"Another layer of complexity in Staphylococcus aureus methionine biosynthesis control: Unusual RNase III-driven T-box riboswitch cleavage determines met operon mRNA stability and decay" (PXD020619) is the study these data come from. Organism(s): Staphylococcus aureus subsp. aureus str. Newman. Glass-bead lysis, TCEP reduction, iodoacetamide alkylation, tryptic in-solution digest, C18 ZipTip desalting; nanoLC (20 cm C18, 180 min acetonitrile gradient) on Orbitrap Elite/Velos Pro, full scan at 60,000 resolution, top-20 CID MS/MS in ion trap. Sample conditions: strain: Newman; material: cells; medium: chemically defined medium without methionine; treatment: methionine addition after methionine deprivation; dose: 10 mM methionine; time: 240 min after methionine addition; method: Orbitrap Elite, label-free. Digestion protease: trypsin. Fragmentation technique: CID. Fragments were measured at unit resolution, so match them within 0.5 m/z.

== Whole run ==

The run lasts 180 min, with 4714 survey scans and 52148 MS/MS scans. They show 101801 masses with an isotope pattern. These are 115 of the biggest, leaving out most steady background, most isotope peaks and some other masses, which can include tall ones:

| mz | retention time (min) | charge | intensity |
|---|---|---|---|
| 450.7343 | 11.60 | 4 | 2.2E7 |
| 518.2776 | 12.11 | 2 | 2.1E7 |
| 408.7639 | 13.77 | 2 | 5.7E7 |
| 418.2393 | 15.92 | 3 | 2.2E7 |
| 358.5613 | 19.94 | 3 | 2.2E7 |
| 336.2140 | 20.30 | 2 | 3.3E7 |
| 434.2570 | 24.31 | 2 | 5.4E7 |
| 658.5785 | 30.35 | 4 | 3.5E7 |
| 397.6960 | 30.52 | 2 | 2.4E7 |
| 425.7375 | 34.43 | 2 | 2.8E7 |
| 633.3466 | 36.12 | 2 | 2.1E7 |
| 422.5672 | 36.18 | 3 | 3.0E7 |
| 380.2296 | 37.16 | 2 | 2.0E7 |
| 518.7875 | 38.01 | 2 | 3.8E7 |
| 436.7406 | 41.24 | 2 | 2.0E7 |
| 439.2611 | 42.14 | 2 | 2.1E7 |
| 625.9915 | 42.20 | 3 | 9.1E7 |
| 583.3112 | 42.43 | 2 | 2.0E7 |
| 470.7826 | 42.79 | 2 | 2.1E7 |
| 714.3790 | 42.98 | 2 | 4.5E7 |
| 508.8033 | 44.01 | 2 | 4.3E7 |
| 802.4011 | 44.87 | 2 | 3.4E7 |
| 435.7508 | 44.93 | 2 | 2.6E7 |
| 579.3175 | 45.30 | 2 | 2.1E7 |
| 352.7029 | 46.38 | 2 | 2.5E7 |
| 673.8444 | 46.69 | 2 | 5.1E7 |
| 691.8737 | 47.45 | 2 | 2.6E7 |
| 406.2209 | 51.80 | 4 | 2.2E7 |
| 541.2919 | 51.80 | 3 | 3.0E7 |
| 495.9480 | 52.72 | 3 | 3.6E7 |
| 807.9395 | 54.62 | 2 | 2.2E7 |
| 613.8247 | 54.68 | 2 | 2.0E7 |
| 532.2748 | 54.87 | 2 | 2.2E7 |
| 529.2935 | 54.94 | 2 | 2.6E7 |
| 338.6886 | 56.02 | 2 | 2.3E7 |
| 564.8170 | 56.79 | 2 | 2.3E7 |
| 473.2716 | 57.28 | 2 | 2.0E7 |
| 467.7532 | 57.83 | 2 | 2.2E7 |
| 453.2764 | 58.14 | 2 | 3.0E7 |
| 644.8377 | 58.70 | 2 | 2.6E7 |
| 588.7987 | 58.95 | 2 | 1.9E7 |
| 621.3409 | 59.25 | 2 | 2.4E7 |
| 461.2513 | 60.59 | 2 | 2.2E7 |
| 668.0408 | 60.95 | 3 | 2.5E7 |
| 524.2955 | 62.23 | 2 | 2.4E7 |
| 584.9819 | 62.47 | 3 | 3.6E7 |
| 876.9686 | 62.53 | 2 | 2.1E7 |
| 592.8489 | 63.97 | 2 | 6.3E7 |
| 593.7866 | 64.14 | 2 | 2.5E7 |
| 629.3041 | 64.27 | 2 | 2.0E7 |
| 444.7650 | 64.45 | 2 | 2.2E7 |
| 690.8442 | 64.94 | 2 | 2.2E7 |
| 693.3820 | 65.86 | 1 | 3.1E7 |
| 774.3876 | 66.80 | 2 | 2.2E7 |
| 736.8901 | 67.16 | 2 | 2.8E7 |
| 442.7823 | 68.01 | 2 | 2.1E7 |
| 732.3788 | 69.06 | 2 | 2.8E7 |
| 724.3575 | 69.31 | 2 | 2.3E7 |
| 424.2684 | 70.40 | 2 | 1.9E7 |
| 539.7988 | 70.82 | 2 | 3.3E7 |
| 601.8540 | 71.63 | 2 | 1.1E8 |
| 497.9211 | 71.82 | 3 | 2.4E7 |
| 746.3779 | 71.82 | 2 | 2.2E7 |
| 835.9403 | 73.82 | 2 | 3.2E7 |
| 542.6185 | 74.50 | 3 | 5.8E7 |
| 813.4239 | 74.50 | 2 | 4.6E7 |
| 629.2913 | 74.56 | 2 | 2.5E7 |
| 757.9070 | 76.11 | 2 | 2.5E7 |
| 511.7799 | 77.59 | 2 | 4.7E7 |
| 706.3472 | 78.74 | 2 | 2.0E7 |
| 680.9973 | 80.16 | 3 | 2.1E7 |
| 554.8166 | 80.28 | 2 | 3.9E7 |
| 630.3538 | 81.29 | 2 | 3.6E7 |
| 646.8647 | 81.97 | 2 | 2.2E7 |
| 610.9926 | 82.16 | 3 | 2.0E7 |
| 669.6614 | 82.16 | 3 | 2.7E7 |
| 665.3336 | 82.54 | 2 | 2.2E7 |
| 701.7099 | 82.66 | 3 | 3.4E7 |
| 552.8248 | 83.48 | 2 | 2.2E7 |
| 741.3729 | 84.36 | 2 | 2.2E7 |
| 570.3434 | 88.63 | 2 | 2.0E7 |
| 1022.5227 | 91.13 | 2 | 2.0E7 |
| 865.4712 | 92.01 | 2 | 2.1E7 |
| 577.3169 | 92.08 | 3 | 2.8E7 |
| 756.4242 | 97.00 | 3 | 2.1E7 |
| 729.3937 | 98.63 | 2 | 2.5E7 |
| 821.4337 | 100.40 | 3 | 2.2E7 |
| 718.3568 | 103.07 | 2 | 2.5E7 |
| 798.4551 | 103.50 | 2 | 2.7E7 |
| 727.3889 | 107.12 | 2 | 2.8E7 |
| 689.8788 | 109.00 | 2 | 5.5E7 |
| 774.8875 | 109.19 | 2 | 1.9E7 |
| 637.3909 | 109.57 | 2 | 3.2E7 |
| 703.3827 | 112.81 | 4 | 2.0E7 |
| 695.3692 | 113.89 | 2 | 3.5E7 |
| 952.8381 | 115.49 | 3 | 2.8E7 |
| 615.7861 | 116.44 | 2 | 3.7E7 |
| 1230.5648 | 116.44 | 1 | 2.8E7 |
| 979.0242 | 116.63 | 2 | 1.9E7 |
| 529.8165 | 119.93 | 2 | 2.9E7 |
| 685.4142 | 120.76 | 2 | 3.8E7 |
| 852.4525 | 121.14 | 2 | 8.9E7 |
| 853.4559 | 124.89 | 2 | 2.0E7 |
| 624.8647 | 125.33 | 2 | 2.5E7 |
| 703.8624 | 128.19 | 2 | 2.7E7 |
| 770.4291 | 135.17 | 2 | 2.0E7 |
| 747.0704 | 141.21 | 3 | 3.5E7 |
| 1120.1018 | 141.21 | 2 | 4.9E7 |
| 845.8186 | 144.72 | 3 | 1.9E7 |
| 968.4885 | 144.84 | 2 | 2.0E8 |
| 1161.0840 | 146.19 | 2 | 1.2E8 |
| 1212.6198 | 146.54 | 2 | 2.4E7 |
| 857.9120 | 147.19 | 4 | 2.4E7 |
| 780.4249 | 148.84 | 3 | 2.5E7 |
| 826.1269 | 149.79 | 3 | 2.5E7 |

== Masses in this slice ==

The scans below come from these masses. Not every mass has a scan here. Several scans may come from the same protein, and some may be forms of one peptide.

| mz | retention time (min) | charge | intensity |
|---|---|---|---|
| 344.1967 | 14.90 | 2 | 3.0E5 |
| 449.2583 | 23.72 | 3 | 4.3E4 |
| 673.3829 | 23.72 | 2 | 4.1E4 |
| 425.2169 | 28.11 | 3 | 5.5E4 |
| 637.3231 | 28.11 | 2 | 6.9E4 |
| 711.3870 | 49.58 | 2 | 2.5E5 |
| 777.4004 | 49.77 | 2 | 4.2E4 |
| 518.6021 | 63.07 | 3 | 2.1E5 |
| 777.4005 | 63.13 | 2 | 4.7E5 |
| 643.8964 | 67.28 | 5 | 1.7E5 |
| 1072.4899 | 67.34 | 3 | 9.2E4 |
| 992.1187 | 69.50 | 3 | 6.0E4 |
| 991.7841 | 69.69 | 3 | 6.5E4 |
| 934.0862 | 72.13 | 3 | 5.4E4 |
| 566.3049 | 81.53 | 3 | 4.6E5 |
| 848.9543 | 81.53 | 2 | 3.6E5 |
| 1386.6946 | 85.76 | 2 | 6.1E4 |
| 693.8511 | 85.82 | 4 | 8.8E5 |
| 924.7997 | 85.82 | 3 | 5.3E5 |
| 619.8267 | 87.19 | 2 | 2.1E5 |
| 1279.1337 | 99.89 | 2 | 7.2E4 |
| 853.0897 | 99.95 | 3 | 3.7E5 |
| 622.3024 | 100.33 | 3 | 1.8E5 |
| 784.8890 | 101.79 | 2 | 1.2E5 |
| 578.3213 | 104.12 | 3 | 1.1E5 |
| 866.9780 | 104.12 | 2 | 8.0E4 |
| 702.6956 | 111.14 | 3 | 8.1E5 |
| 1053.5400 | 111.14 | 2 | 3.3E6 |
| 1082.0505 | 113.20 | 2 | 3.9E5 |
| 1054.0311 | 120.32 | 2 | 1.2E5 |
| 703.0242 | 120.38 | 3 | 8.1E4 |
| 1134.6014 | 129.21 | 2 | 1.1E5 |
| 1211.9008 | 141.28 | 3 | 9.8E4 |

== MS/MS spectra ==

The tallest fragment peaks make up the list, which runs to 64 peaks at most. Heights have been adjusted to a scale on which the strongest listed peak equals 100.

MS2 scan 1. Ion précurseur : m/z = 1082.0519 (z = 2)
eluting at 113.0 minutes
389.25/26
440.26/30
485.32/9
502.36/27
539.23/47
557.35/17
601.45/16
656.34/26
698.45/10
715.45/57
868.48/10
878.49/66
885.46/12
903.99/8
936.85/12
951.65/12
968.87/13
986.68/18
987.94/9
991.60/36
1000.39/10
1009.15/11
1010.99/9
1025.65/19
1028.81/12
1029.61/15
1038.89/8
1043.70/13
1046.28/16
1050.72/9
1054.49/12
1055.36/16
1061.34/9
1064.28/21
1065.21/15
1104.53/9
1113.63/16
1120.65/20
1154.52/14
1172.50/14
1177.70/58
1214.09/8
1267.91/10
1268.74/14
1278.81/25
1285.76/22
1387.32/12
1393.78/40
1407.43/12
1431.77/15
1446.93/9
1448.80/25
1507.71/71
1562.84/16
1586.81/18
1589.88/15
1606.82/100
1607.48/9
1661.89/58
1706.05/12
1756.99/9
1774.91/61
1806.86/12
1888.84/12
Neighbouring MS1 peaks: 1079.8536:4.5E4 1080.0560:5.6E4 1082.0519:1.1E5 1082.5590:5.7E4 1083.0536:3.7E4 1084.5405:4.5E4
Peptide: [Carbamidomethyl]-ADITVVNDTGELYNVINQK [low, 55%] / AD[Carbamidomethyl]ITVVNDTGELYNVINQK [very low, 15%]
Fragment matches (best match):
| m/z | ion |
|---|---|
| 389.25 | y3 |
| 440.26 | b4-H2O |
| 485.32 | y4-NH3 |
| 502.36 | y4 |
| 539.23 | b5-H2O |
| 557.35 | b5 |
| 601.45 | y5 |
| 656.34 | b6 |
| 698.45 | y6-NH3 |
| 715.45 | y6 |
| 868.48 | b8-NH3 |
| 878.49 | y7 |
| 885.46 | b8 |
| 903.99 | y16 2+ |
| 991.60 | y8 |
| 1043.70 | b10 |
| 1120.65 | y9 |
| 1154.52 | b11-H2O |
| 1172.50 | b11 |
| 1177.70 | y10 |
| 1268.74 | b12-NH3 |
| 1278.81 | y11 |
| 1285.76 | b12 |
| 1393.78 | y12 |
| 1431.77 | b13-NH3 |
| 1448.80 | b13 |
| 1507.71 | y13 |
| 1562.84 | b14 |
| 1589.88 | y14-NH3 |
| 1606.82 | y14 |
| 1661.89 | b15 |
| 1706.05 | y15 |
| 1756.99 | b16-H2O |
| 1774.91 | b16 |
| 1806.86 | y16 |
| 1888.84 | b17 |

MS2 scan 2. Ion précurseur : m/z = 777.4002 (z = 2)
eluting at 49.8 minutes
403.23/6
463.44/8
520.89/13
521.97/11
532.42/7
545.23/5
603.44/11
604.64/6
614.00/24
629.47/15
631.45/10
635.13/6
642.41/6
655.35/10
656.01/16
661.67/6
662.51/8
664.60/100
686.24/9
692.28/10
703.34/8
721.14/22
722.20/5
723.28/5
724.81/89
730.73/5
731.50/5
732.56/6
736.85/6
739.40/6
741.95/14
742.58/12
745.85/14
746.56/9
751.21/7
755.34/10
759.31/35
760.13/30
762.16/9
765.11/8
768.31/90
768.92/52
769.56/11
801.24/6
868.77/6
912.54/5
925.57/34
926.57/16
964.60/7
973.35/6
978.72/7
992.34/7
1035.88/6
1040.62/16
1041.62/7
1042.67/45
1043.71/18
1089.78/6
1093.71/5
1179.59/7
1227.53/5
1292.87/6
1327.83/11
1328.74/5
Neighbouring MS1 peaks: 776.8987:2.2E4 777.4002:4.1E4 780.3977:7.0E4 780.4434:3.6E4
Peptide: LLTGEDGEH[Carbamidomethyl]AVLSR [medium, 75%]
Fragment matches:
| m/z | ion |
|---|---|
| 463.44 | y8 2+ |
| 520.89 | y9 2+ |
| 614.00 | y11 2+ |
| 629.47 | b6 |
| 664.60 | y12 2+ |
| 686.24 | b7 |
| 721.14 | y13 2+ |
| 739.40 | y6 |
| 768.31 | p-H2O 2+ |
| 925.57 | y8 |
| 926.57 | y8 iso1 |
| 1040.62 | y9 |
| 1041.62 | y9 iso1 |
| 1179.59 | b11 |
| 1292.87 | b12 |
| 1327.83 | y12 |
| 1328.74 | y12 iso1 |

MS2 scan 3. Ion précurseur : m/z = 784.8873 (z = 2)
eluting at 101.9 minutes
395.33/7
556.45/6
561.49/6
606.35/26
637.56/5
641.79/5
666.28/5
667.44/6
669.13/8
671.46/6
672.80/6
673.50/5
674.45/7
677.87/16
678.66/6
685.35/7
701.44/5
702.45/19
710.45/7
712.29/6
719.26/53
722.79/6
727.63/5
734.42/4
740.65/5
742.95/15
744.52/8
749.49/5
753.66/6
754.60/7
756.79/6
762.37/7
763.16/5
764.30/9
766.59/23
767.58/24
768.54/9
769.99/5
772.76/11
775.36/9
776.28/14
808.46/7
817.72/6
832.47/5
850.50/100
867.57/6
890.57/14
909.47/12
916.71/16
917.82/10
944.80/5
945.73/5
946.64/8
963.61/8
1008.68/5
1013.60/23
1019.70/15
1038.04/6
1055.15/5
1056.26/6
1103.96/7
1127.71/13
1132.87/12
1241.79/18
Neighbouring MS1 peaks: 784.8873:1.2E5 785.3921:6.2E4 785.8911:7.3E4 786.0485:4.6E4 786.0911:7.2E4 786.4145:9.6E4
Peptide: DVINNYPFPNTFK [high, 99%]
Fragment matches:
| m/z | ion |
|---|---|
| 395.33 | y3 |
| 556.45 | b5 |
| 606.35 | y5 |
| 669.13 | y11-H2O 2+ |
| 677.87 | y11 2+ |
| 701.44 | b6-H2O |
| 702.45 | b6-NH3 |
| 719.26 | b6 |
| 727.63 | y12 2+ |
| 776.28 | p-H2O 2+ |
| 832.47 | y7-H2O |
| 850.50 | y7 |
| 946.64 | b8-NH3 |
| 963.61 | b8 |
| 1013.60 | y8 |
| 1127.71 | y9 |
| 1241.79 | y10 |

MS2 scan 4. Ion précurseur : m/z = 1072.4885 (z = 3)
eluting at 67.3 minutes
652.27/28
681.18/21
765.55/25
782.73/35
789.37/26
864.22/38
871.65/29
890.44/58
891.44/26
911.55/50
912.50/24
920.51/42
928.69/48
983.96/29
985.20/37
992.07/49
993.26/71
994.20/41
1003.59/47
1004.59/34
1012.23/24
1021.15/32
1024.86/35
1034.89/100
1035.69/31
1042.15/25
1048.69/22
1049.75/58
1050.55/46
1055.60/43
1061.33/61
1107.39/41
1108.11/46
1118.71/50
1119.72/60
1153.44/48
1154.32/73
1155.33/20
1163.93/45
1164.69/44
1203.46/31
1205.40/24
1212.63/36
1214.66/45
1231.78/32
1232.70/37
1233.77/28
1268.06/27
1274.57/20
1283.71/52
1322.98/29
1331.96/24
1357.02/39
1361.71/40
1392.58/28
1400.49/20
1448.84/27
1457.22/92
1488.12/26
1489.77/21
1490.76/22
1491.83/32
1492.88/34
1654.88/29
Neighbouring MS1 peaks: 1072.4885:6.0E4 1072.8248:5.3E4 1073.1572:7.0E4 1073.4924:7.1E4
Peptide: DKSSHQEVHENNSAYEEIDITHFAEASK [fairly high, 90%]
Fragment matches:
| m/z | ion |
|---|---|
| 652.27 | y6 |
| 681.18 | y12 2+ |
| 782.73 | b14 2+ |
| 789.37 | y7 |
| 864.22 | b15 2+ |
| 890.44 | y8 |
| 891.44 | y8 iso1 |
| 911.55 | b8 |
| 912.50 | b8 iso1 |
| 928.69 | b16 2+ |
| 983.96 | b17-H2O 2+ |
| 993.26 | b17 2+ |
| 1003.59 | y9 |
| 1004.59 | y9 iso1 |
| 1048.69 | b9 |
| 1049.75 | b18 2+ |
| 1107.39 | b19 2+ |
| 1118.71 | y10 |
| 1153.44 | y20 2+ |
| 1163.93 | b20 2+ |
| 1205.40 | b21-H2O 2+ |
| 1231.78 | y11 |
| 1274.57 | b11-NH3 |
| 1489.77 | y13 |
| 1490.76 | y13 iso1 |
| 1491.83 | b26 2+ |
| 1492.88 | b13 |

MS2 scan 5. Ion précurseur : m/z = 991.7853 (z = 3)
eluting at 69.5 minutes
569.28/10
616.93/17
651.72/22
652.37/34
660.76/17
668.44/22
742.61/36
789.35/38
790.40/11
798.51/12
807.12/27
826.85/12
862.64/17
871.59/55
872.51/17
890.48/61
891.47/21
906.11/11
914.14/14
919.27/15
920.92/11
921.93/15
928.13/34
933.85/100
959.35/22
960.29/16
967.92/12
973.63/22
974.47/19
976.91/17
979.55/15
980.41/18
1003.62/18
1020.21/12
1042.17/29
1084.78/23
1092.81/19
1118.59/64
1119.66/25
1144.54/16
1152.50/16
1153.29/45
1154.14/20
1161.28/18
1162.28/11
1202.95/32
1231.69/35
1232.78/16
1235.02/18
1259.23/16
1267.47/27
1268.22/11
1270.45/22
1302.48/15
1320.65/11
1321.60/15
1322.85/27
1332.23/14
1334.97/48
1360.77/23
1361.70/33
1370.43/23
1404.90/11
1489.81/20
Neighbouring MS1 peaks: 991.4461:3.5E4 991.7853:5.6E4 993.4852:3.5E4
Peptide: SSHQEVHENNSAYEEIDITHFAEASK as its M+1 isotope [medium, 70%] / SSHQEVHENN[Deamidated]SAYEEIDITHFAEASK [very low, 15%] / SSHQEVHEN[Deamidated]NSAYEEIDITHFAEASK [very low, 10%]
Fragment matches (best match):
| m/z | ion |
|---|---|
| 569.28 | b5 |
| 652.37 | y6 |
| 668.44 | b6 |
| 742.61 | b13 2+ |
| 789.35 | y7 |
| 790.40 | y7 iso1 |
| 807.12 | b14 2+ |
| 826.85 | y14 2+ |
| 862.64 | y15 2+ or b15-H2O 2+ |
| 871.59 | b15 2+ |
| 890.48 | y8 |
| 891.47 | y8 iso1 |
| 906.11 | y16 2+ |
| 928.13 | b16 2+ |
| 933.85 | y24 3+ |
| 1003.62 | y9 |
| 1020.21 | y18 2+ |
| 1042.17 | b18 2+ |
| 1084.78 | y19 2+ |
| 1092.81 | b19 2+ |
| 1118.59 | y10 |
| 1119.66 | y10 iso1 |
| 1153.29 | y20 2+ |
| 1161.28 | b20 2+ |
| 1202.95 | y21 2+ |
| 1231.69 | y11 |
| 1232.78 | y11 iso1 |
| 1320.65 | b12 |
| 1334.97 | b23 2+ |
| 1360.77 | y12 |
| 1370.43 | b24 2+ |
| 1489.81 | y13 |

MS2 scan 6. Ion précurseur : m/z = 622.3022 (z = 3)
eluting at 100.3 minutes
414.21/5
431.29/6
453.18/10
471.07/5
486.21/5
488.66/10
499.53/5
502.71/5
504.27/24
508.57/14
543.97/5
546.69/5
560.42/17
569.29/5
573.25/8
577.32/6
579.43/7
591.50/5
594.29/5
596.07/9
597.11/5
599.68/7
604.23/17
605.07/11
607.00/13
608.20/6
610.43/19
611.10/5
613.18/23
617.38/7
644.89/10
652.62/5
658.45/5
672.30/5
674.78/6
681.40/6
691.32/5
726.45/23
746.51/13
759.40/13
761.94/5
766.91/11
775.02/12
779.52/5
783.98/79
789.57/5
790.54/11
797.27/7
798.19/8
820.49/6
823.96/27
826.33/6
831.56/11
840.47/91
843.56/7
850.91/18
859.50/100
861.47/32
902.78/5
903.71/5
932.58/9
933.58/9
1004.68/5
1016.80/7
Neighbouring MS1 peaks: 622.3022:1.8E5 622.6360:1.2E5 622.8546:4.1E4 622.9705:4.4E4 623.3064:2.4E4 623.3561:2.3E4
Peptide: ANIDYKDIADEIREAE [high, 99%]
Fragment matches:
| m/z | ion |
|---|---|
| 414.21 | b4 |
| 504.27 | y4 |
| 560.42 | b10 2+ or b5-NH3 |
| 577.32 | b5 |
| 617.38 | y5 |
| 644.89 | y11 2+ |
| 681.40 | b12 2+ |
| 726.45 | y12 2+ |
| 746.51 | y6 |
| 759.40 | b13 2+ |
| 775.02 | y13-H2O 2+ |
| 783.98 | y13 2+ |
| 820.49 | b7 |
| 823.96 | b14 2+ |
| 840.47 | y14 2+ |
| 859.50 | b15 2+ |
| 861.47 | y7 |
| 932.58 | y8 |
| 1004.68 | b9 |

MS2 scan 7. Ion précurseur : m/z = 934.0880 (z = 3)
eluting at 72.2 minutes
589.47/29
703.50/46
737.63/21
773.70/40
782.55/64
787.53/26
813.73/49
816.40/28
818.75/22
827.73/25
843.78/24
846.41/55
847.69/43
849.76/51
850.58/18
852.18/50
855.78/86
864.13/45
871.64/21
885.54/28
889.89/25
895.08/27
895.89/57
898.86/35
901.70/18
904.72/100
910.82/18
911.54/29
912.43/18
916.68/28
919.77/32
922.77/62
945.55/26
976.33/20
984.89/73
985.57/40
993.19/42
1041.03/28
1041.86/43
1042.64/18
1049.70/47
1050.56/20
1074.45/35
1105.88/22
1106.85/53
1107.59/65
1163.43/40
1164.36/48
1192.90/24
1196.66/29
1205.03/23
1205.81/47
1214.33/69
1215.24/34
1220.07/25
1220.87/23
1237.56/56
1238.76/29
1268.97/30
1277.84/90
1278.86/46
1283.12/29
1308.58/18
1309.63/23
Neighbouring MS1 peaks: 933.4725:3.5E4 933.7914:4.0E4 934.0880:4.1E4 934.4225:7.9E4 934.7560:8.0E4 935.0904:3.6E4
Against scan 4, the neutral mass is about 415.20 Da lighter. Shared peaks include scan 4's b8, b14 2+, b15 2+, b17 2+ and b18 2+. Moved by the same mass: scan 4's y11 to 816.40 (y7 here), y13 to 1074.45 (y9 here).
Peptide: DKSSHQEVHENNSAYEEIDITHFA [high, 99%]
Fragment matches:
| m/z | ion |
|---|---|
| 589.47 | b10 2+ |
| 703.50 | b12 2+ or y6 |
| 782.55 | b14 2+ |
| 816.40 | y7 |
| 864.13 | b15 2+ |
| 895.89 | y23 3+ |
| 904.72 | b23 3+ |
| 911.54 | b8 |
| 912.43 | b8 iso1 |
| 945.55 | y8 or y16 2+ |
| 993.19 | b17 2+ |
| 1049.70 | b18 2+ |
| 1074.45 | y9 |
| 1106.85 | b19 2+ |
| 1163.43 | b20 2+ |
| 1205.03 | b21-H2O 2+ |
| 1214.33 | b21 2+ |
| 1237.56 | y10 |
| 1308.58 | y11 |

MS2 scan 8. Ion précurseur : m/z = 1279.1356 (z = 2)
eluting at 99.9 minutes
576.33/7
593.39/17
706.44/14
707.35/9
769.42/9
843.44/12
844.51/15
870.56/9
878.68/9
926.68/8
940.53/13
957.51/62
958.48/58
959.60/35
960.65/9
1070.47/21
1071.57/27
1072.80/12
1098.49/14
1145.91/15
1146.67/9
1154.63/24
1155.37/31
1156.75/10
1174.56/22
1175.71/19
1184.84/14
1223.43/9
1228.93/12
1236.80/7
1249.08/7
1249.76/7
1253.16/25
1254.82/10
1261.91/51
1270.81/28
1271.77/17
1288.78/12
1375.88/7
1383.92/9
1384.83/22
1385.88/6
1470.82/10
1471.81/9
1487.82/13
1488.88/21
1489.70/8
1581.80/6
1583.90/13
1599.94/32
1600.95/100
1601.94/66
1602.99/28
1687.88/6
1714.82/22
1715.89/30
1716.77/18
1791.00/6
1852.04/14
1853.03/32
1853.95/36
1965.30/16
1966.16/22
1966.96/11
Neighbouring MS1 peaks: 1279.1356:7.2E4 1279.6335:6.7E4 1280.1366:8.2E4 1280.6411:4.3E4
Peptide: LHLNDLHDSEISLISTSGTFSDR [fairly high, 90%]
Fragment matches:
| m/z | ion |
|---|---|
| 576.33 | b5-NH3 |
| 593.39 | b5 |
| 706.44 | b6 |
| 769.42 | y7 |
| 843.44 | b7 |
| 844.51 | b15 2+ |
| 870.56 | y8 |
| 926.68 | y17 2+ |
| 940.53 | b8-H2O or y9-NH3 |
| 957.51 | y9 |
| 1070.47 | y10 |
| 1156.75 | b10-H2O |
| 1174.56 | b10 |
| 1175.71 | b10 iso1 |
| 1383.92 | y13 |
| 1470.82 | b13-NH3 |
| 1471.81 | b13-NH3 iso1 |
| 1487.82 | b13 |
| 1581.80 | y15-H2O |
| 1583.90 | b14-NH3 |
| 1599.94 | y15 |
| 1600.95 | b14 |
| 1601.94 | b14 iso1 |
| 1687.88 | b15 |
| 1714.82 | y16 |
| 1852.04 | y17 |

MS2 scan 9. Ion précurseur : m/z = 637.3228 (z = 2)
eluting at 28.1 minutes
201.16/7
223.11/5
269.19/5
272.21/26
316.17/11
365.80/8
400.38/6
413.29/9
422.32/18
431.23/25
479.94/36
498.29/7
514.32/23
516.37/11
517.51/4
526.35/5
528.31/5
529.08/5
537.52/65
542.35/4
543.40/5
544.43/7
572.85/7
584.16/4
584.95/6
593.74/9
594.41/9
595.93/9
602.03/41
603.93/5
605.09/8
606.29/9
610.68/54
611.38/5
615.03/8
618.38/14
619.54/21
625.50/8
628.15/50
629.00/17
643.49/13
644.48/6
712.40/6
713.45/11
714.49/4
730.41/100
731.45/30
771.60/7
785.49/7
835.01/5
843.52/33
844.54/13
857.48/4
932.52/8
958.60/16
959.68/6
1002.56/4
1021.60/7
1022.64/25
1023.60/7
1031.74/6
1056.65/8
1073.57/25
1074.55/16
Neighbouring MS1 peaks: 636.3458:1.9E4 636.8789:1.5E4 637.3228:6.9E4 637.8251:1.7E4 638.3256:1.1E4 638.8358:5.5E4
Peptide: SLDDISENKPR [high, 99%]
Fragment matches:
| m/z | ion |
|---|---|
| 201.16 | b2 |
| 272.21 | y2 |
| 316.17 | b3 |
| 365.80 | y6 2+ |
| 400.38 | y3 |
| 413.29 | b4-H2O or y7-H2O 2+ |
| 422.32 | y7 2+ |
| 431.23 | b4 |
| 479.94 | y8 2+ |
| 514.32 | y4 |
| 526.35 | b5-H2O |
| 537.52 | y9 2+ |
| 544.43 | b5 |
| 628.15 | p-H2O 2+ |
| 643.49 | y5 |
| 644.48 | y5 iso1 |
| 712.40 | y6-H2O |
| 713.45 | y6-NH3 |
| 714.49 | y6-NH3 iso1 |
| 730.41 | y6 |
| 731.45 | y6 iso1 |
| 843.52 | y7 |
| 844.54 | y7 iso1 |
| 857.48 | b8-NH3 |
| 958.60 | y8 |
| 959.68 | y8 iso1 |
| 1002.56 | b9 |
| 1073.57 | y9 |
| 1074.55 | y9 iso1 |

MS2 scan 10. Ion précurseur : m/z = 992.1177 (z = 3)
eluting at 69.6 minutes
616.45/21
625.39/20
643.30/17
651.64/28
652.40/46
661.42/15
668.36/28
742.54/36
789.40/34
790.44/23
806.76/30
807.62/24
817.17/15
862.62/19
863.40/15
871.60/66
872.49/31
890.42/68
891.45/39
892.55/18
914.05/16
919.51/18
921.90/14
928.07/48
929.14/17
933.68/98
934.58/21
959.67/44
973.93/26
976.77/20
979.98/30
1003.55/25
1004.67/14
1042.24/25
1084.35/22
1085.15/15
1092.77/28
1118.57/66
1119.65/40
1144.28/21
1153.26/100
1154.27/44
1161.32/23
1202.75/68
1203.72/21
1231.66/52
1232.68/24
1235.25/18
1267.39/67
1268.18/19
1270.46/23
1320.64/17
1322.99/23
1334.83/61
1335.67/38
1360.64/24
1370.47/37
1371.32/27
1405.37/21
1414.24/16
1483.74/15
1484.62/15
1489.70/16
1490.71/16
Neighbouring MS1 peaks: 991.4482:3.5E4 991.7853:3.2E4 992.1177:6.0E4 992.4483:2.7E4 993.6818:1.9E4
Peptide: SSHQEVHENNSAYEEIDITHFAEASK as its M+2 isotope [fairly high, 85%] / SSHQEVHEN[Deamidated]NSAYEEIDITHFAEASK as its M+1 isotope [very low, 5%] / SSHQEVHENN[Deamidated]SAYEEIDITHFAEASK as its M+1 isotope [very low, 5%]
Fragment matches (best match):
| m/z | ion |
|---|---|
| 616.45 | y11 2+ or b11-H2O 2+ |
| 625.39 | b11 2+ |
| 652.40 | y6 |
| 668.36 | b6 |
| 742.54 | b13 2+ |
| 789.40 | y7 |
| 806.76 | b14 2+ |
| 862.62 | y15 2+ or b15-H2O 2+ |
| 871.60 | b15 2+ |
| 890.42 | y8 |
| 891.45 | y8 iso1 |
| 928.07 | b16 2+ |
| 933.68 | y24 3+ |
| 1003.55 | y9 |
| 1004.67 | y9 iso1 |
| 1042.24 | b18 2+ |
| 1092.77 | b19 2+ |
| 1118.57 | y10 |
| 1119.65 | y10 iso1 |
| 1153.26 | y20 2+ |
| 1161.32 | b20 2+ |
| 1202.75 | y21 2+ |
| 1231.66 | y11 |
| 1232.68 | y11 iso1 |
| 1267.39 | y22 2+ |
| 1320.64 | b12 |
| 1334.83 | b23 2+ |
| 1360.64 | y12 |
| 1370.47 | b24 2+ |
| 1483.74 | b13 |
| 1484.62 | b13 iso1 |
| 1489.70 | y13 |
| 1490.71 | y13 iso1 |

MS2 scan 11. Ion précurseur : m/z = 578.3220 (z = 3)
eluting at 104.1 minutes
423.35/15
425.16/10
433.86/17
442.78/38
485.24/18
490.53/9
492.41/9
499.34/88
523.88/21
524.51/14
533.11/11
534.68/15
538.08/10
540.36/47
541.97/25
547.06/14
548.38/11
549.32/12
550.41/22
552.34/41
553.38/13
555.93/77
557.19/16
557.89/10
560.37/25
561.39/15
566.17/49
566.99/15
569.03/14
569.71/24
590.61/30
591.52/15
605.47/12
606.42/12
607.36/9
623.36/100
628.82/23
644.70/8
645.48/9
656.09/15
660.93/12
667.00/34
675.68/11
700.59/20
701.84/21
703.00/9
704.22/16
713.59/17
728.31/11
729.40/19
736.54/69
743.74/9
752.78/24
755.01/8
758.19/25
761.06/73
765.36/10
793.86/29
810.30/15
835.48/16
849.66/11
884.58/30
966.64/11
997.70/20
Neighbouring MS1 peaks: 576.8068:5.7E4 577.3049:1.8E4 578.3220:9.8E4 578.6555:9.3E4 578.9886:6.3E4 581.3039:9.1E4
Peptide: TRIPLSSEILAEFEK [high, 99%]
Fragment matches:
| m/z | ion |
|---|---|
| 423.35 | y3 |
| 442.78 | b8 2+ |
| 499.34 | b9 2+ |
| 552.34 | y4 |
| 553.38 | y4 iso1 |
| 555.93 | b10 2+ |
| 623.36 | y5 |
| 656.09 | b12 2+ |
| 736.54 | y6 |
| 884.58 | b8 |
| 997.70 | b9 |

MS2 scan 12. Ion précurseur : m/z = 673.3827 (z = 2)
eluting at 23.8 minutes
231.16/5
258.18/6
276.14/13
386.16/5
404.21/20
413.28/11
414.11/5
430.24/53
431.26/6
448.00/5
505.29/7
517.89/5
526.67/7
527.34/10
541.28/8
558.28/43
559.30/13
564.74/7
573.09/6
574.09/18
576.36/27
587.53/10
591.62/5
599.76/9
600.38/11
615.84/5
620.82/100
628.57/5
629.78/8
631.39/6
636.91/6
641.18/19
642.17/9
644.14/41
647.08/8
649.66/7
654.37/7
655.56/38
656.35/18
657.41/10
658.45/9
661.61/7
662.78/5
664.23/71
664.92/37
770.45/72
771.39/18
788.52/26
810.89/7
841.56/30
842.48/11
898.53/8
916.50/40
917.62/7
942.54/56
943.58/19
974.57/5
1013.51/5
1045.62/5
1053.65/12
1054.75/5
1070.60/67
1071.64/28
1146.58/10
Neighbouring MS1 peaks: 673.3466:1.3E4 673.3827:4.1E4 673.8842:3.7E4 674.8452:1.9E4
Peptide: FKQTAVIQPGTR [high, 99%]
Fragment matches:
| m/z | ion |
|---|---|
| 276.14 | y2 or b2 |
| 386.16 | b3-H2O |
| 404.21 | b3 |
| 413.28 | y4-NH3 |
| 430.24 | y4 |
| 431.26 | y4 iso1 |
| 505.29 | b4 |
| 541.28 | y5-NH3 |
| 558.28 | y5 |
| 576.36 | b5 |
| 599.76 | y11 2+ |
| 654.37 | y6-NH3 |
| 664.23 | p-H2O 2+ |
| 770.45 | y7 |
| 788.52 | b7 |
| 841.56 | y8 |
| 842.48 | y8 iso1 |
| 898.53 | b8-H2O |
| 916.50 | b8 |
| 917.62 | b8 iso1 |
| 942.54 | y9 |
| 943.58 | y9 iso1 |
| 1013.51 | b9 |
| 1053.65 | b10-NH3 or y10-NH3 |
| 1070.60 | y10 |
| 1071.64 | y10 iso1 |

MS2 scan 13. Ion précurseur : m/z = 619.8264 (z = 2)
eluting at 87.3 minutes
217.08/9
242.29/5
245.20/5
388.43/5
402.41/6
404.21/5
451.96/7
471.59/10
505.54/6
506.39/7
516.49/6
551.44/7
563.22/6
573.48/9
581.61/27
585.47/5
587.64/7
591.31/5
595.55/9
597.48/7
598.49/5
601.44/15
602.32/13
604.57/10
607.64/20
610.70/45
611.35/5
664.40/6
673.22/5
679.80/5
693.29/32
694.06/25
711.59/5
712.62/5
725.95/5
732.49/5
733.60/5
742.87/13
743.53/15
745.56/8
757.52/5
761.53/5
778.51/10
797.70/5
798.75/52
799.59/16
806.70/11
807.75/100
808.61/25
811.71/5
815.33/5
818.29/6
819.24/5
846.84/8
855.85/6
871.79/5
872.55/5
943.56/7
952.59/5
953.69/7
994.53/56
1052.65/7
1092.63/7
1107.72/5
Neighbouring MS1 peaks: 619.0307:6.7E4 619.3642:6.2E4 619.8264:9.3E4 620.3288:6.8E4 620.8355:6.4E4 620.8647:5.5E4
Peptide: MLSENLFSAVK [high, 99%]
Fragment matches:
| m/z | ion |
|---|---|
| 217.08 | a2 |
| 245.20 | b2 |
| 404.21 | y4 |
| 551.44 | y5 |
| 610.70 | p-H2O 2+ |
| 664.40 | y6 |
| 778.51 | y7 |
| 818.29 | b7-NH3 |
| 994.53 | y9 |
| 1092.63 | b10 |
| 1107.72 | y10 |

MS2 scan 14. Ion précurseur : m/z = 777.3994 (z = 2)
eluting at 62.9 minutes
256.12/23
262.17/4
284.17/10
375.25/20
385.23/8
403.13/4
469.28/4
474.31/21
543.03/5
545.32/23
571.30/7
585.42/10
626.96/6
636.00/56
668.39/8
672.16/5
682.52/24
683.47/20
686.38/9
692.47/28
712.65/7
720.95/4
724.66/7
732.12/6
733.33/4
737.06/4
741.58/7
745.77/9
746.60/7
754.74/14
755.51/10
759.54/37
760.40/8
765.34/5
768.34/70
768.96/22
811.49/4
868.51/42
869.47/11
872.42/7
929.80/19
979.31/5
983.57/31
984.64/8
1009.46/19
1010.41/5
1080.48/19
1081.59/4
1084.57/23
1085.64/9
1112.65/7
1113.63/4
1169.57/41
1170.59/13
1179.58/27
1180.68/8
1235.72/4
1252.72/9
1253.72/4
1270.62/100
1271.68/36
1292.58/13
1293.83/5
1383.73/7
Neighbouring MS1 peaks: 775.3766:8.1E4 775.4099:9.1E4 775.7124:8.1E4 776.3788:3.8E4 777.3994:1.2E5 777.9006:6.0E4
Peptide: [Carbamidomethyl]-LLTGEDGEHAVLSR [fairly high, 85%]
Fragment matches:
| m/z | ion |
|---|---|
| 256.12 | a2 |
| 262.17 | y2 |
| 284.17 | b2 |
| 375.25 | y3 |
| 385.23 | b3 |
| 474.31 | y4 |
| 545.32 | y5 |
| 571.30 | b5 |
| 585.42 | y11 2+ |
| 636.00 | y12 2+ |
| 668.39 | b6-H2O |
| 682.52 | y6 |
| 686.38 | b6 |
| 692.47 | y13 2+ |
| 768.34 | p-H2O 2+ |
| 811.49 | y7 |
| 868.51 | y8 |
| 869.47 | y8 iso1 |
| 872.42 | b8 |
| 983.57 | y9 |
| 984.64 | y9 iso1 |
| 1009.46 | b9 |
| 1010.41 | b9 iso1 |
| 1080.48 | b10 |
| 1081.59 | b10 iso1 |
| 1112.65 | y10 |
| 1113.63 | y10 iso1 |
| 1169.57 | y11 |
| 1170.59 | y11 iso1 |
| 1179.58 | b11 |
| 1180.68 | b11 iso1 |
| 1270.62 | y12 |
| 1271.68 | y12 iso1 |
| 1292.58 | b12 |
| 1383.73 | y13 |

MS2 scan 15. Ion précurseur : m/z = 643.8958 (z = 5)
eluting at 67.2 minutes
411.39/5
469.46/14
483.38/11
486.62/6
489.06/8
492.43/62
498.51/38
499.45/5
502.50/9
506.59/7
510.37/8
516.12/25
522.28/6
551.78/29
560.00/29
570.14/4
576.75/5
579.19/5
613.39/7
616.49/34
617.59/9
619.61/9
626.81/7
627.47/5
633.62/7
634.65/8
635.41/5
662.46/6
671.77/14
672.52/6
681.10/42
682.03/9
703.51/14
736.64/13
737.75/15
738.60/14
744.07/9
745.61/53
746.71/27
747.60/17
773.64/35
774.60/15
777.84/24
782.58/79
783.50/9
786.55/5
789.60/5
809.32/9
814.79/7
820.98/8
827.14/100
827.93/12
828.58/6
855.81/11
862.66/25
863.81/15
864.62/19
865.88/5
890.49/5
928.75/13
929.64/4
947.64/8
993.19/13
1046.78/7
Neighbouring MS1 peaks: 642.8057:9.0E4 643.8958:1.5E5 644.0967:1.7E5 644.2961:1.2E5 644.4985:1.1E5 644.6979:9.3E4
The same neutral mass as scan 4, at another charge and at about the same time. Shared peaks include scan 4's b14 2+, b17 2+, y8 and y12 2+.
Peptide: DKSSHQEVHENNSAYEEIDITHFAEASK [fairly high, 90%]
Fragment matches:
| m/z | ion |
|---|---|
| 502.50 | y9 2+ |
| 551.78 | y14 3+ |
| 560.00 | y10 2+ |
| 616.49 | y11 2+ |
| 619.61 | b16 3+ |
| 681.10 | y12 2+ |
| 703.51 | b12 2+ |
| 745.61 | y13 2+ |
| 782.58 | b14 2+ |
| 827.14 | y14 2+ |
| 862.66 | y15 2+ |
| 890.49 | y8 |
| 993.19 | b17 2+ |

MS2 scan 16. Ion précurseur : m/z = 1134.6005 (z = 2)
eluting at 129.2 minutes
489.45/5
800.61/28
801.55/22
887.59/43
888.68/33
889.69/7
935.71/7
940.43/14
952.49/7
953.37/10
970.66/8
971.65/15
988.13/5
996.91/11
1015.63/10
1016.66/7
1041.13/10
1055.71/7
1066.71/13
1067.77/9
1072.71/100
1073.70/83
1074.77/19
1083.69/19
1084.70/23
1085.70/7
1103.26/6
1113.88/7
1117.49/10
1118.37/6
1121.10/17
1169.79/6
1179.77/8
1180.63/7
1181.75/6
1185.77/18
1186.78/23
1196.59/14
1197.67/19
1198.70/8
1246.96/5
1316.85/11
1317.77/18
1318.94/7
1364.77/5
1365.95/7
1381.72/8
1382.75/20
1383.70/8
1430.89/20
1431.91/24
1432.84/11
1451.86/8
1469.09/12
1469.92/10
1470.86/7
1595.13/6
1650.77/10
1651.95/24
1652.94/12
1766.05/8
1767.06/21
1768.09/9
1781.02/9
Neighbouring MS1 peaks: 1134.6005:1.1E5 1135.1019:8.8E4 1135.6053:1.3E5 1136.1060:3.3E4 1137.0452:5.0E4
Peptide: YLIIDGYNMIGQSPTLSAIAK [high, 99%]
Fragment matches:
| m/z | ion |
|---|---|
| 489.45 | y5 |
| 800.61 | y8 |
| 887.59 | y9 |
| 935.71 | b8-NH3 |
| 940.43 | y18 2+ |
| 952.49 | b8 |
| 996.91 | y19 2+ |
| 1015.63 | y10 |
| 1016.66 | y10 iso1 |
| 1066.71 | b9-NH3 |
| 1067.77 | b9-NH3 iso1 |
| 1072.71 | y11 |
| 1073.70 | y11 iso1 |
| 1083.69 | b9 |
| 1179.77 | b10-NH3 |
| 1180.63 | b10-NH3 iso1 |
| 1185.77 | y12 |
| 1196.59 | b10 |
| 1316.85 | y13 |
| 1364.77 | b12-NH3 |
| 1381.72 | b12 |
| 1430.89 | y14 |
| 1451.86 | b13-NH3 |
| 1766.05 | y17 |

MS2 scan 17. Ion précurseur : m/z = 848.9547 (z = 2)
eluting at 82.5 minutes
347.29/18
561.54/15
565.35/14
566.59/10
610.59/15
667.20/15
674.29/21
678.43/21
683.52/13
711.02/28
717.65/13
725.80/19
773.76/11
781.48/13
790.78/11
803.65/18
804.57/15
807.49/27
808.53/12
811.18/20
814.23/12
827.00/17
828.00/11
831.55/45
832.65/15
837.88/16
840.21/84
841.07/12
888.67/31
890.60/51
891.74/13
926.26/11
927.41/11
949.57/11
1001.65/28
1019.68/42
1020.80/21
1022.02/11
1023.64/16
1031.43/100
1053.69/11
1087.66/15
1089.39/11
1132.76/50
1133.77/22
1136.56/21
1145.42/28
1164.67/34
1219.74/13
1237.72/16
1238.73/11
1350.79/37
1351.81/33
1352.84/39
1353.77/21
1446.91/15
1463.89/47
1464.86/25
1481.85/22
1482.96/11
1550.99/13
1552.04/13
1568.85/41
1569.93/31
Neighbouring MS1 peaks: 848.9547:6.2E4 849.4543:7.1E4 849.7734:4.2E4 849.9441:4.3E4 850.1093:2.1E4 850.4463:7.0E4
Peptide: KSEGYLESELTIISK [high, 99%]
Fragment matches:
| m/z | ion |
|---|---|
| 347.29 | y3 |
| 561.54 | y5 |
| 565.35 | b5 |
| 678.43 | b6 |
| 803.65 | y7 |
| 807.49 | b7 |
| 808.53 | b7 iso1 |
| 840.21 | p-H2O 2+ |
| 890.60 | y8 |
| 891.74 | y8 iso1 |
| 1001.65 | y9-H2O |
| 1019.68 | y9 |
| 1020.80 | y9 iso1 |
| 1023.64 | b9 |
| 1132.76 | y10 |
| 1133.77 | y10 iso1 |
| 1136.56 | b10 |
| 1219.74 | b11-H2O |
| 1237.72 | b11 |
| 1238.73 | b11 iso1 |
| 1350.79 | b12 |
| 1351.81 | b12 iso1 |
| 1352.84 | y12 |
| 1353.77 | y12 iso1 |
| 1446.91 | b13-NH3 |
| 1463.89 | b13 |
| 1481.85 | y13 |
| 1482.96 | y13 iso1 |
| 1568.85 | y14 |
| 1569.93 | y14 iso1 |

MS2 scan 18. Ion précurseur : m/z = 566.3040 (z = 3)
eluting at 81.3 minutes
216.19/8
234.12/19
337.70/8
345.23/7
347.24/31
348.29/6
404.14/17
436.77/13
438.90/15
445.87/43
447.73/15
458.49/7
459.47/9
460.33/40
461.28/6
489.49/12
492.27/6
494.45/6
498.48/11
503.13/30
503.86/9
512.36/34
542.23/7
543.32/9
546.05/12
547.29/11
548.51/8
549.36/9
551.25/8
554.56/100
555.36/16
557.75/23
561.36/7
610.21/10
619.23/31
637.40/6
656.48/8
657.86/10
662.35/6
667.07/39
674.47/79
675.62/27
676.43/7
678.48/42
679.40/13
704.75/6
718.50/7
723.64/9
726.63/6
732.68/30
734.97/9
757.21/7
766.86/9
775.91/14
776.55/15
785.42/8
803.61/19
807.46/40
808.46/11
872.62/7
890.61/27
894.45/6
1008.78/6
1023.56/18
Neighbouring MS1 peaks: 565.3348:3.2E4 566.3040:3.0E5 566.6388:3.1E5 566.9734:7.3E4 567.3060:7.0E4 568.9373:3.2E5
The same neutral mass as scan 17, in a different charge state. The peaks in common include scan 17's b6, b7, b9, y3, y5, y7 and y8.
Peptide: KSEGYLESELTIISK [high, 99%]
Fragment matches:
| m/z | ion |
|---|---|
| 216.19 | b2 |
| 234.12 | y2 |
| 345.23 | b3 |
| 347.24 | y3 |
| 404.14 | b7 2+ |
| 436.77 | y8-H2O 2+ |
| 438.90 | b8-H2O 2+ |
| 445.87 | y8 2+ |
| 447.73 | b8 2+ |
| 460.33 | y4 |
| 461.28 | y4 iso1 |
| 512.36 | b9 2+ |
| 561.36 | y5 |
| 619.23 | b11 2+ |
| 656.48 | y6-H2O |
| 667.07 | b12-H2O 2+ |
| 674.47 | y6 |
| 675.62 | y6 iso1 |
| 678.48 | b6 |
| 679.40 | b6 iso1 |
| 723.64 | b13-H2O 2+ |
| 732.68 | b13 2+ or y13-H2O 2+ |
| 775.91 | b14 2+ or y14-H2O 2+ |
| 803.61 | y7 |
| 807.46 | b7 |
| 808.46 | b7 iso1 |
| 872.62 | y8-H2O |
| 890.61 | y8 |
| 894.45 | b8 |
| 1023.56 | b9 |

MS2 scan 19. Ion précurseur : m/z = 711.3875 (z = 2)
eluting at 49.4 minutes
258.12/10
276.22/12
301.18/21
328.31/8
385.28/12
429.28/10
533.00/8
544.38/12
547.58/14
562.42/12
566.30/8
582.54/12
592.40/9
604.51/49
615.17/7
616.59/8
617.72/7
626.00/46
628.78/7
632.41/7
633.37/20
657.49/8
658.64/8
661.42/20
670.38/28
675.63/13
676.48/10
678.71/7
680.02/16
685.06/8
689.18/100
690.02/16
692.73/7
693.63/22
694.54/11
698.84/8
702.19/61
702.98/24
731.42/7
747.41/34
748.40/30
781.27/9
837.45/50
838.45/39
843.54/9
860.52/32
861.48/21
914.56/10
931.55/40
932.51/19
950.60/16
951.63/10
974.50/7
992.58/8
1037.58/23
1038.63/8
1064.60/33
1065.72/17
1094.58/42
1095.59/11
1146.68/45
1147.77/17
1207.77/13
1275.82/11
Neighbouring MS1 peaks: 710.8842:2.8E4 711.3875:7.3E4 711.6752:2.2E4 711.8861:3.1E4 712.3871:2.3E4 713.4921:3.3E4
Peptide: TLLYAINGGKDEK [high, 99%]
Fragment matches:
| m/z | ion |
|---|---|
| 258.12 | y2-H2O |
| 276.22 | y2 |
| 328.31 | b3 |
| 544.38 | b5-H2O |
| 562.42 | b5 |
| 604.51 | y11 2+ |
| 633.37 | y6 |
| 657.49 | b6-H2O |
| 702.19 | p-H2O 2+ |
| 747.41 | y7 |
| 860.52 | y8 |
| 861.48 | y8 iso1 |
| 931.55 | y9 |
| 932.51 | y9 iso1 |
| 1094.58 | y10 |
| 1095.59 | y10 iso1 |
| 1146.68 | b11 |
| 1147.77 | b11 iso1 |
| 1207.77 | y11 |
| 1275.82 | b12 |

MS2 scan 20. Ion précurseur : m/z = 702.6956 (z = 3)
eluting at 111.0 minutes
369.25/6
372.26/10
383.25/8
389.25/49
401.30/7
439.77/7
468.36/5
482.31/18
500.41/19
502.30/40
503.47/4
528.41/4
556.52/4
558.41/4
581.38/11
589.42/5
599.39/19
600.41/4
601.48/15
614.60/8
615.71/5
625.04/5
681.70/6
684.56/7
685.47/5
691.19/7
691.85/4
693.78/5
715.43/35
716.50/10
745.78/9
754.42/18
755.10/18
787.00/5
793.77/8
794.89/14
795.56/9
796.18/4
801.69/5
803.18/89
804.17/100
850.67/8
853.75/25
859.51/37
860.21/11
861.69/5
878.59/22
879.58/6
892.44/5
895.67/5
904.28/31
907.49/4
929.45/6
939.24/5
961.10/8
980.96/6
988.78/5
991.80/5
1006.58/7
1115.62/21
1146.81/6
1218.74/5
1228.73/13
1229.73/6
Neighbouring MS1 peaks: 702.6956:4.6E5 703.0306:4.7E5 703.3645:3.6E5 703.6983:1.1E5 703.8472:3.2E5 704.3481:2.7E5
Peptide: ADITVVNDTGELYNVINQK [high, 99%]
Fragment matches:
| m/z | ion |
|---|---|
| 372.26 | y3-NH3 |
| 383.25 | b4-H2O |
| 389.25 | y3 |
| 401.30 | b4 |
| 482.31 | b5-H2O |
| 500.41 | b5 |
| 502.30 | y4 |
| 503.47 | y4 iso1 |
| 558.41 | b11 2+ |
| 581.38 | b6-H2O |
| 589.42 | y10 2+ |
| 599.39 | b6 |
| 600.41 | b6 iso1 |
| 601.48 | y5 |
| 715.43 | y6 |
| 716.50 | y6 iso1 |
| 754.42 | y13 2+ |
| 803.18 | b15 2+ |
| 804.17 | y14 2+ |
| 850.67 | b16-H2O 2+ |
| 853.75 | y15 2+ |
| 859.51 | b16 2+ |
| 878.59 | y7 |
| 879.58 | y7 iso1 |
| 904.28 | y16 2+ |
| 907.49 | b17-H2O 2+ |
| 929.45 | b9 |
| 1115.62 | b11 |
| 1228.73 | b12 |
| 1229.73 | b12 iso1 |

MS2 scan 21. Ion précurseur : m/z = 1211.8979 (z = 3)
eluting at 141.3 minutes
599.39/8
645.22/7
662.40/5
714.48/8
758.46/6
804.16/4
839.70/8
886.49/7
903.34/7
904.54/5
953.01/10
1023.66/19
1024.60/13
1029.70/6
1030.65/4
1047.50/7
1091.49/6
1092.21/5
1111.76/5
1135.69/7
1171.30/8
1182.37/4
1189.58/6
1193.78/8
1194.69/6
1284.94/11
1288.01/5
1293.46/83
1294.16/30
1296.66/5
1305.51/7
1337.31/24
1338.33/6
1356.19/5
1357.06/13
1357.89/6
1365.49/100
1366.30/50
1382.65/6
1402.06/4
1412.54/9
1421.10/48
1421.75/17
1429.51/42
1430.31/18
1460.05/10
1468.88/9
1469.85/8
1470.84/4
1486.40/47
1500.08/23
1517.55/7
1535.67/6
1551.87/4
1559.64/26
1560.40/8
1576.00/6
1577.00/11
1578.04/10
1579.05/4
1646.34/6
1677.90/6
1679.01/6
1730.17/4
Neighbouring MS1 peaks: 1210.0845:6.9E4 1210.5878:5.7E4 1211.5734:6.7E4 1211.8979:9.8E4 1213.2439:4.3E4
Peptide: IDNGDFLQGSPFC[Carbamidomethyl]N[Deamidated]YLIAHSGSSQPLVDFYNR as its M+1 isotope [low, 60%] / IDNGDFLQGSPFC[Carbamidomethyl]NYLIAHSGSSQ[Deamidated]PLVDFYNR as its M+1 isotope [very low, 30%]
Fragment matches (best match):
| m/z | ion |
|---|---|
| 599.39 | y4 |
| 645.22 | b6-NH3 |
| 662.40 | b6 |
| 714.48 | y5 |
| 839.70 | y15 2+ |
| 903.34 | b8 |
| 904.54 | b8 iso1 |
| 1023.66 | y8 |
| 1024.60 | y8 iso1 |
| 1047.50 | b10 |
| 1091.49 | y19 2+ |
| 1284.94 | y22-H2O 2+ or y22-NH3 2+ |
| 1293.46 | y22 2+ |
| 1305.51 | b24 2+ |
| 1337.31 | y23 2+ |
| 1357.06 | y24-H2O 2+ or y24-NH3 2+ |
| 1365.49 | y24 2+ |
| 1382.65 | y12 |
| 1421.10 | y25-H2O 2+ or y25-NH3 2+ |
| 1429.51 | y25 2+ |
| 1460.05 | b27 2+ |
| 1486.40 | y26 2+ |
| 1559.64 | y27 2+ |
| 1677.90 | y15 |
| 1679.01 | y15 iso1 |

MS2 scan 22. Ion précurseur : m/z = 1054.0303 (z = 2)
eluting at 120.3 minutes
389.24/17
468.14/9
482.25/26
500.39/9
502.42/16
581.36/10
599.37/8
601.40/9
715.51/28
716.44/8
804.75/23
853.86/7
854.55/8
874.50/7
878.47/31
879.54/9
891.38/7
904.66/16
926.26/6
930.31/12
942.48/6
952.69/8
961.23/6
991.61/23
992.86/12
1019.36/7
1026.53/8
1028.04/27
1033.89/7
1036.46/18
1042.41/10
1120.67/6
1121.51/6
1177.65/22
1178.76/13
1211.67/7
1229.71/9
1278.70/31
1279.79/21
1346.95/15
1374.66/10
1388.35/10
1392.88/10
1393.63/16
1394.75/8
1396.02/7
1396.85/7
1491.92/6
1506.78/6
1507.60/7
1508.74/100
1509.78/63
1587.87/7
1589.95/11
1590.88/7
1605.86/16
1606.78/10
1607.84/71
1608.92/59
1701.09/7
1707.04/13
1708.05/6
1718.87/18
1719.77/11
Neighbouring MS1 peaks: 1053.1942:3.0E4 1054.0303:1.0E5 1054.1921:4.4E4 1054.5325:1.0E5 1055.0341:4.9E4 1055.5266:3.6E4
Compared with scan 20, the neutral mass is about 0.98 Da heavier. Shared peaks include that scan's b6, y3, y4, y5, y6, y7, y15 2+ and y16 2+.
Peptide: ADITVVN[Deamidated]DTGELYNVINQK [high, 98%]
Fragment matches:
| m/z | ion |
|---|---|
| 389.24 | y3 |
| 482.25 | b5-H2O |
| 500.39 | b5 |
| 502.42 | y4 |
| 581.36 | b6-H2O |
| 599.37 | b6 |
| 601.40 | y5 |
| 715.51 | y6 |
| 716.44 | y6 iso1 |
| 804.75 | y14 2+ |
| 853.86 | y15 2+ |
| 878.47 | y7 |
| 879.54 | y7 iso1 |
| 904.66 | y16 2+ |
| 961.23 | y17 2+ |
| 991.61 | y8 |
| 1120.67 | y9 |
| 1177.65 | y10 |
| 1178.76 | y10 iso1 |
| 1211.67 | b12-H2O |
| 1229.71 | b12 |
| 1278.70 | y11 |
| 1279.79 | y11 iso1 |
| 1374.66 | b13-H2O |
| 1393.63 | y12 |
| 1394.75 | y12 iso1 |
| 1506.78 | b14 |
| 1508.74 | y13 |
| 1509.78 | y13 iso1 |
| 1587.87 | b15-H2O |
| 1605.86 | b15 |
| 1606.78 | b15 iso1 |
| 1607.84 | y14 |
| 1608.92 | y14 iso1 |
| 1707.04 | y15 |
| 1708.05 | y15 iso1 |
| 1718.87 | b16 |
| 1719.77 | b16 iso1 |

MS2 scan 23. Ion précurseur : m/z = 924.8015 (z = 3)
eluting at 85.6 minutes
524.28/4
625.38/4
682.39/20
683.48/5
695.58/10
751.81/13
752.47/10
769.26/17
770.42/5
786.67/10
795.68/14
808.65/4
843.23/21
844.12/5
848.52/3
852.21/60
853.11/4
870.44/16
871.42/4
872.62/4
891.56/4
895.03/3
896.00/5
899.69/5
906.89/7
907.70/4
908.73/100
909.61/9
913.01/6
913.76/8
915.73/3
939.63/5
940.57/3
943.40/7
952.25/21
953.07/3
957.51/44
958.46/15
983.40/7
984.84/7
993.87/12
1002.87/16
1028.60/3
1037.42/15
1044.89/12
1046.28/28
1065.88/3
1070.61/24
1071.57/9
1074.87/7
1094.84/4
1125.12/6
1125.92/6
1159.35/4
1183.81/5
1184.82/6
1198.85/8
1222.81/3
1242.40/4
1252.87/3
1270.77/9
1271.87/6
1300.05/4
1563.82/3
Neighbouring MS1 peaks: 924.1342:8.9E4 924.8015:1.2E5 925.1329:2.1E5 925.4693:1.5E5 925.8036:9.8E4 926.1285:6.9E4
Relative to scan 8, this peptide measures about 215.13 Da heavier. Recurring here: scan 8's y8, y9 and y10. Moved by the same mass, divided by the ion's charge: that scan's b15 2+ to 952.25 (b17 2+ here).
Peptide: SKLHLNDLHDSEISLISTSGTFSDR [high, 99%]
Fragment matches:
| m/z | ion |
|---|---|
| 524.28 | y4 |
| 625.38 | y5 |
| 682.39 | y6 |
| 695.58 | b12 2+ |
| 751.81 | b13 2+ |
| 786.67 | b14-H2O 2+ |
| 795.68 | b14 2+ |
| 843.23 | b15-H2O 2+ |
| 852.21 | b15 2+ |
| 870.44 | y8 |
| 871.42 | y8 iso1 |
| 908.73 | b16 2+ |
| 952.25 | b17 2+ |
| 957.51 | y9 |
| 958.46 | y9 iso1 |
| 993.87 | b18-H2O 2+ |
| 1002.87 | b18 2+ |
| 1037.42 | b19-H2O 2+ or b19-NH3 2+ |
| 1046.28 | b19 2+ |
| 1070.61 | y10 |
| 1071.57 | y10 iso1 |
| 1125.12 | b21 2+ |
| 1198.85 | b22 2+ |
| 1222.81 | y22 2+ |
| 1242.40 | b23 2+ |
| 1270.77 | y12 |
| 1271.87 | y12 iso1 |

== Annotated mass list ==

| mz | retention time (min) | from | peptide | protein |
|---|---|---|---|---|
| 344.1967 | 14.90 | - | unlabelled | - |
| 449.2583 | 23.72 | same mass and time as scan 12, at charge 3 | FKQTAVIQPGTR | 2',3'-cyclic-nucleotide 2'-phosphodiesterase (A0A0H3K6B3) |
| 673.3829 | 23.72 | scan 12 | FKQTAVIQPGTR | 2',3'-cyclic-nucleotide 2'-phosphodiesterase (A0A0H3K6B3) |
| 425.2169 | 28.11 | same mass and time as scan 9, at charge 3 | SLDDISENKPR | Uncharacterized protein (A0A0H3K6F9) |
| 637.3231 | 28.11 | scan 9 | SLDDISENKPR | Uncharacterized protein (A0A0H3K6F9) |
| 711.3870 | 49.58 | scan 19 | TLLYAINGGKDEK | pflB |
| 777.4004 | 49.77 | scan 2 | LLTGEDGEH[Carbamidomethyl]AVLSR (uncertain) | SAV0387, if the peptide is right |
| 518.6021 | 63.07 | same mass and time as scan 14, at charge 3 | [Carbamidomethyl]-LLTGEDGEHAVLSR | SAV0387 |
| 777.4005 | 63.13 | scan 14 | [Carbamidomethyl]-LLTGEDGEHAVLSR | SAV0387 |
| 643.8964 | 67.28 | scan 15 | DKSSHQEVHENNSAYEEIDITHFAEASK | a variant or close relative of SAV0387 |
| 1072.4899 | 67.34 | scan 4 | DKSSHQEVHENNSAYEEIDITHFAEASK | a variant or close relative of SAV0387 |
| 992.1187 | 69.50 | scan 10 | SSHQEVHENNSAYEEIDITHFAEASK as its M+2 isotope | a variant or close relative of SAV0387 |
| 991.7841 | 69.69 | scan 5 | SSHQEVHENNSAYEEIDITHFAEASK as its M+1 isotope (uncertain) | a variant or close relative of SAV0387 |
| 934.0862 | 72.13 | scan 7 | DKSSHQEVHENNSAYEEIDITHFA | a variant or close relative of SAV0387 |
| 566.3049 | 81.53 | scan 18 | KSEGYLESELTIISK | SAV0387 |
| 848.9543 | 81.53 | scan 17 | KSEGYLESELTIISK | SAV0387 |
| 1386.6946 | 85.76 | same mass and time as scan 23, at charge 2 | SKLHLNDLHDSEISLISTSGTFSDR | SAV0387 |
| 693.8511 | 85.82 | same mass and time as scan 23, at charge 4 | SKLHLNDLHDSEISLISTSGTFSDR | SAV0387 |
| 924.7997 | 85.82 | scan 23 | SKLHLNDLHDSEISLISTSGTFSDR | SAV0387 |
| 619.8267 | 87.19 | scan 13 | MLSENLFSAVK | alsD |
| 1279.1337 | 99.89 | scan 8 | LHLNDLHDSEISLISTSGTFSDR | SAV0387 |
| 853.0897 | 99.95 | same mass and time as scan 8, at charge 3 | LHLNDLHDSEISLISTSGTFSDR | SAV0387 |
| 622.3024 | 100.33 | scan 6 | ANIDYKDIADEIREAE | alsD |
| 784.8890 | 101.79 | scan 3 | DVINNYPFPNTFK | 2',3'-cyclic-nucleotide 2'-phosphodiesterase (A0A0H3K6B3) |
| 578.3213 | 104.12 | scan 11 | TRIPLSSEILAEFEK | Uncharacterized protein (A0A0H3K6F9) |
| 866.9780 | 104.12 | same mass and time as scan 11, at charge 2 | TRIPLSSEILAEFEK | Uncharacterized protein (A0A0H3K6F9) |
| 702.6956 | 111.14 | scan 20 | ADITVVNDTGELYNVINQK | SAV0387 |
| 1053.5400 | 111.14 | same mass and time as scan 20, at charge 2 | ADITVVNDTGELYNVINQK | SAV0387 |
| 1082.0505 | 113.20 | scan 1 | [Carbamidomethyl]-ADITVVNDTGELYNVINQK (uncertain) | SAV0387, if the peptide is right |
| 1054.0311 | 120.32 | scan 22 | ADITVVN[Deamidated]DTGELYNVINQK | SAV0387 |
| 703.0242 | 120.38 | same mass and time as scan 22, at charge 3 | ADITVVN[Deamidated]DTGELYNVINQK | SAV0387 |
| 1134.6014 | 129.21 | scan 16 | YLIIDGYNMIGQSPTLSAIAK | Uncharacterized protein (A0A0H3K6F9) |
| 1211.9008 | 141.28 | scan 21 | IDNGDFLQGSPFC[Carbamidomethyl]N[Deamidated]YLIAHSGSSQPLVDFYNR as its M+1 isotope (uncertain) | 2',3'-cyclic-nucleotide 2'-phosphodiesterase (A0A0H3K6B3) |

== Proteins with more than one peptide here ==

- Scans 3, 12 and 21: 3 peptides of 2',3'-cyclic-nucleotide 2'-phosphodiesterase (NWMN_0088, A0A0H3K6B3). These scans cover residues 54-85, 242-253 and 365-377 of its 513 residues.
- Scans 4, 5, 7, 8, 10, 14, 15, 17, 18, 20, 22 and 23: 8 peptides of UPF0355 protein SAV0387 (SAV0387, Q99WJ2) or of its close relatives. Scans 1 and 2 may belong here too.
- Scans 6 and 13: 2 peptides of Alpha-acetolactate decarboxylase (alsD, A0A0H3K9X8). These scans cover residues 107-117 and 223-238 of its 238 residues.
- Scans 9, 11 and 16: 3 peptides of Uncharacterized protein (NWMN_0495, A0A0H3K6F9). These scans cover residues 5-25 and 141-166 of its 174 residues.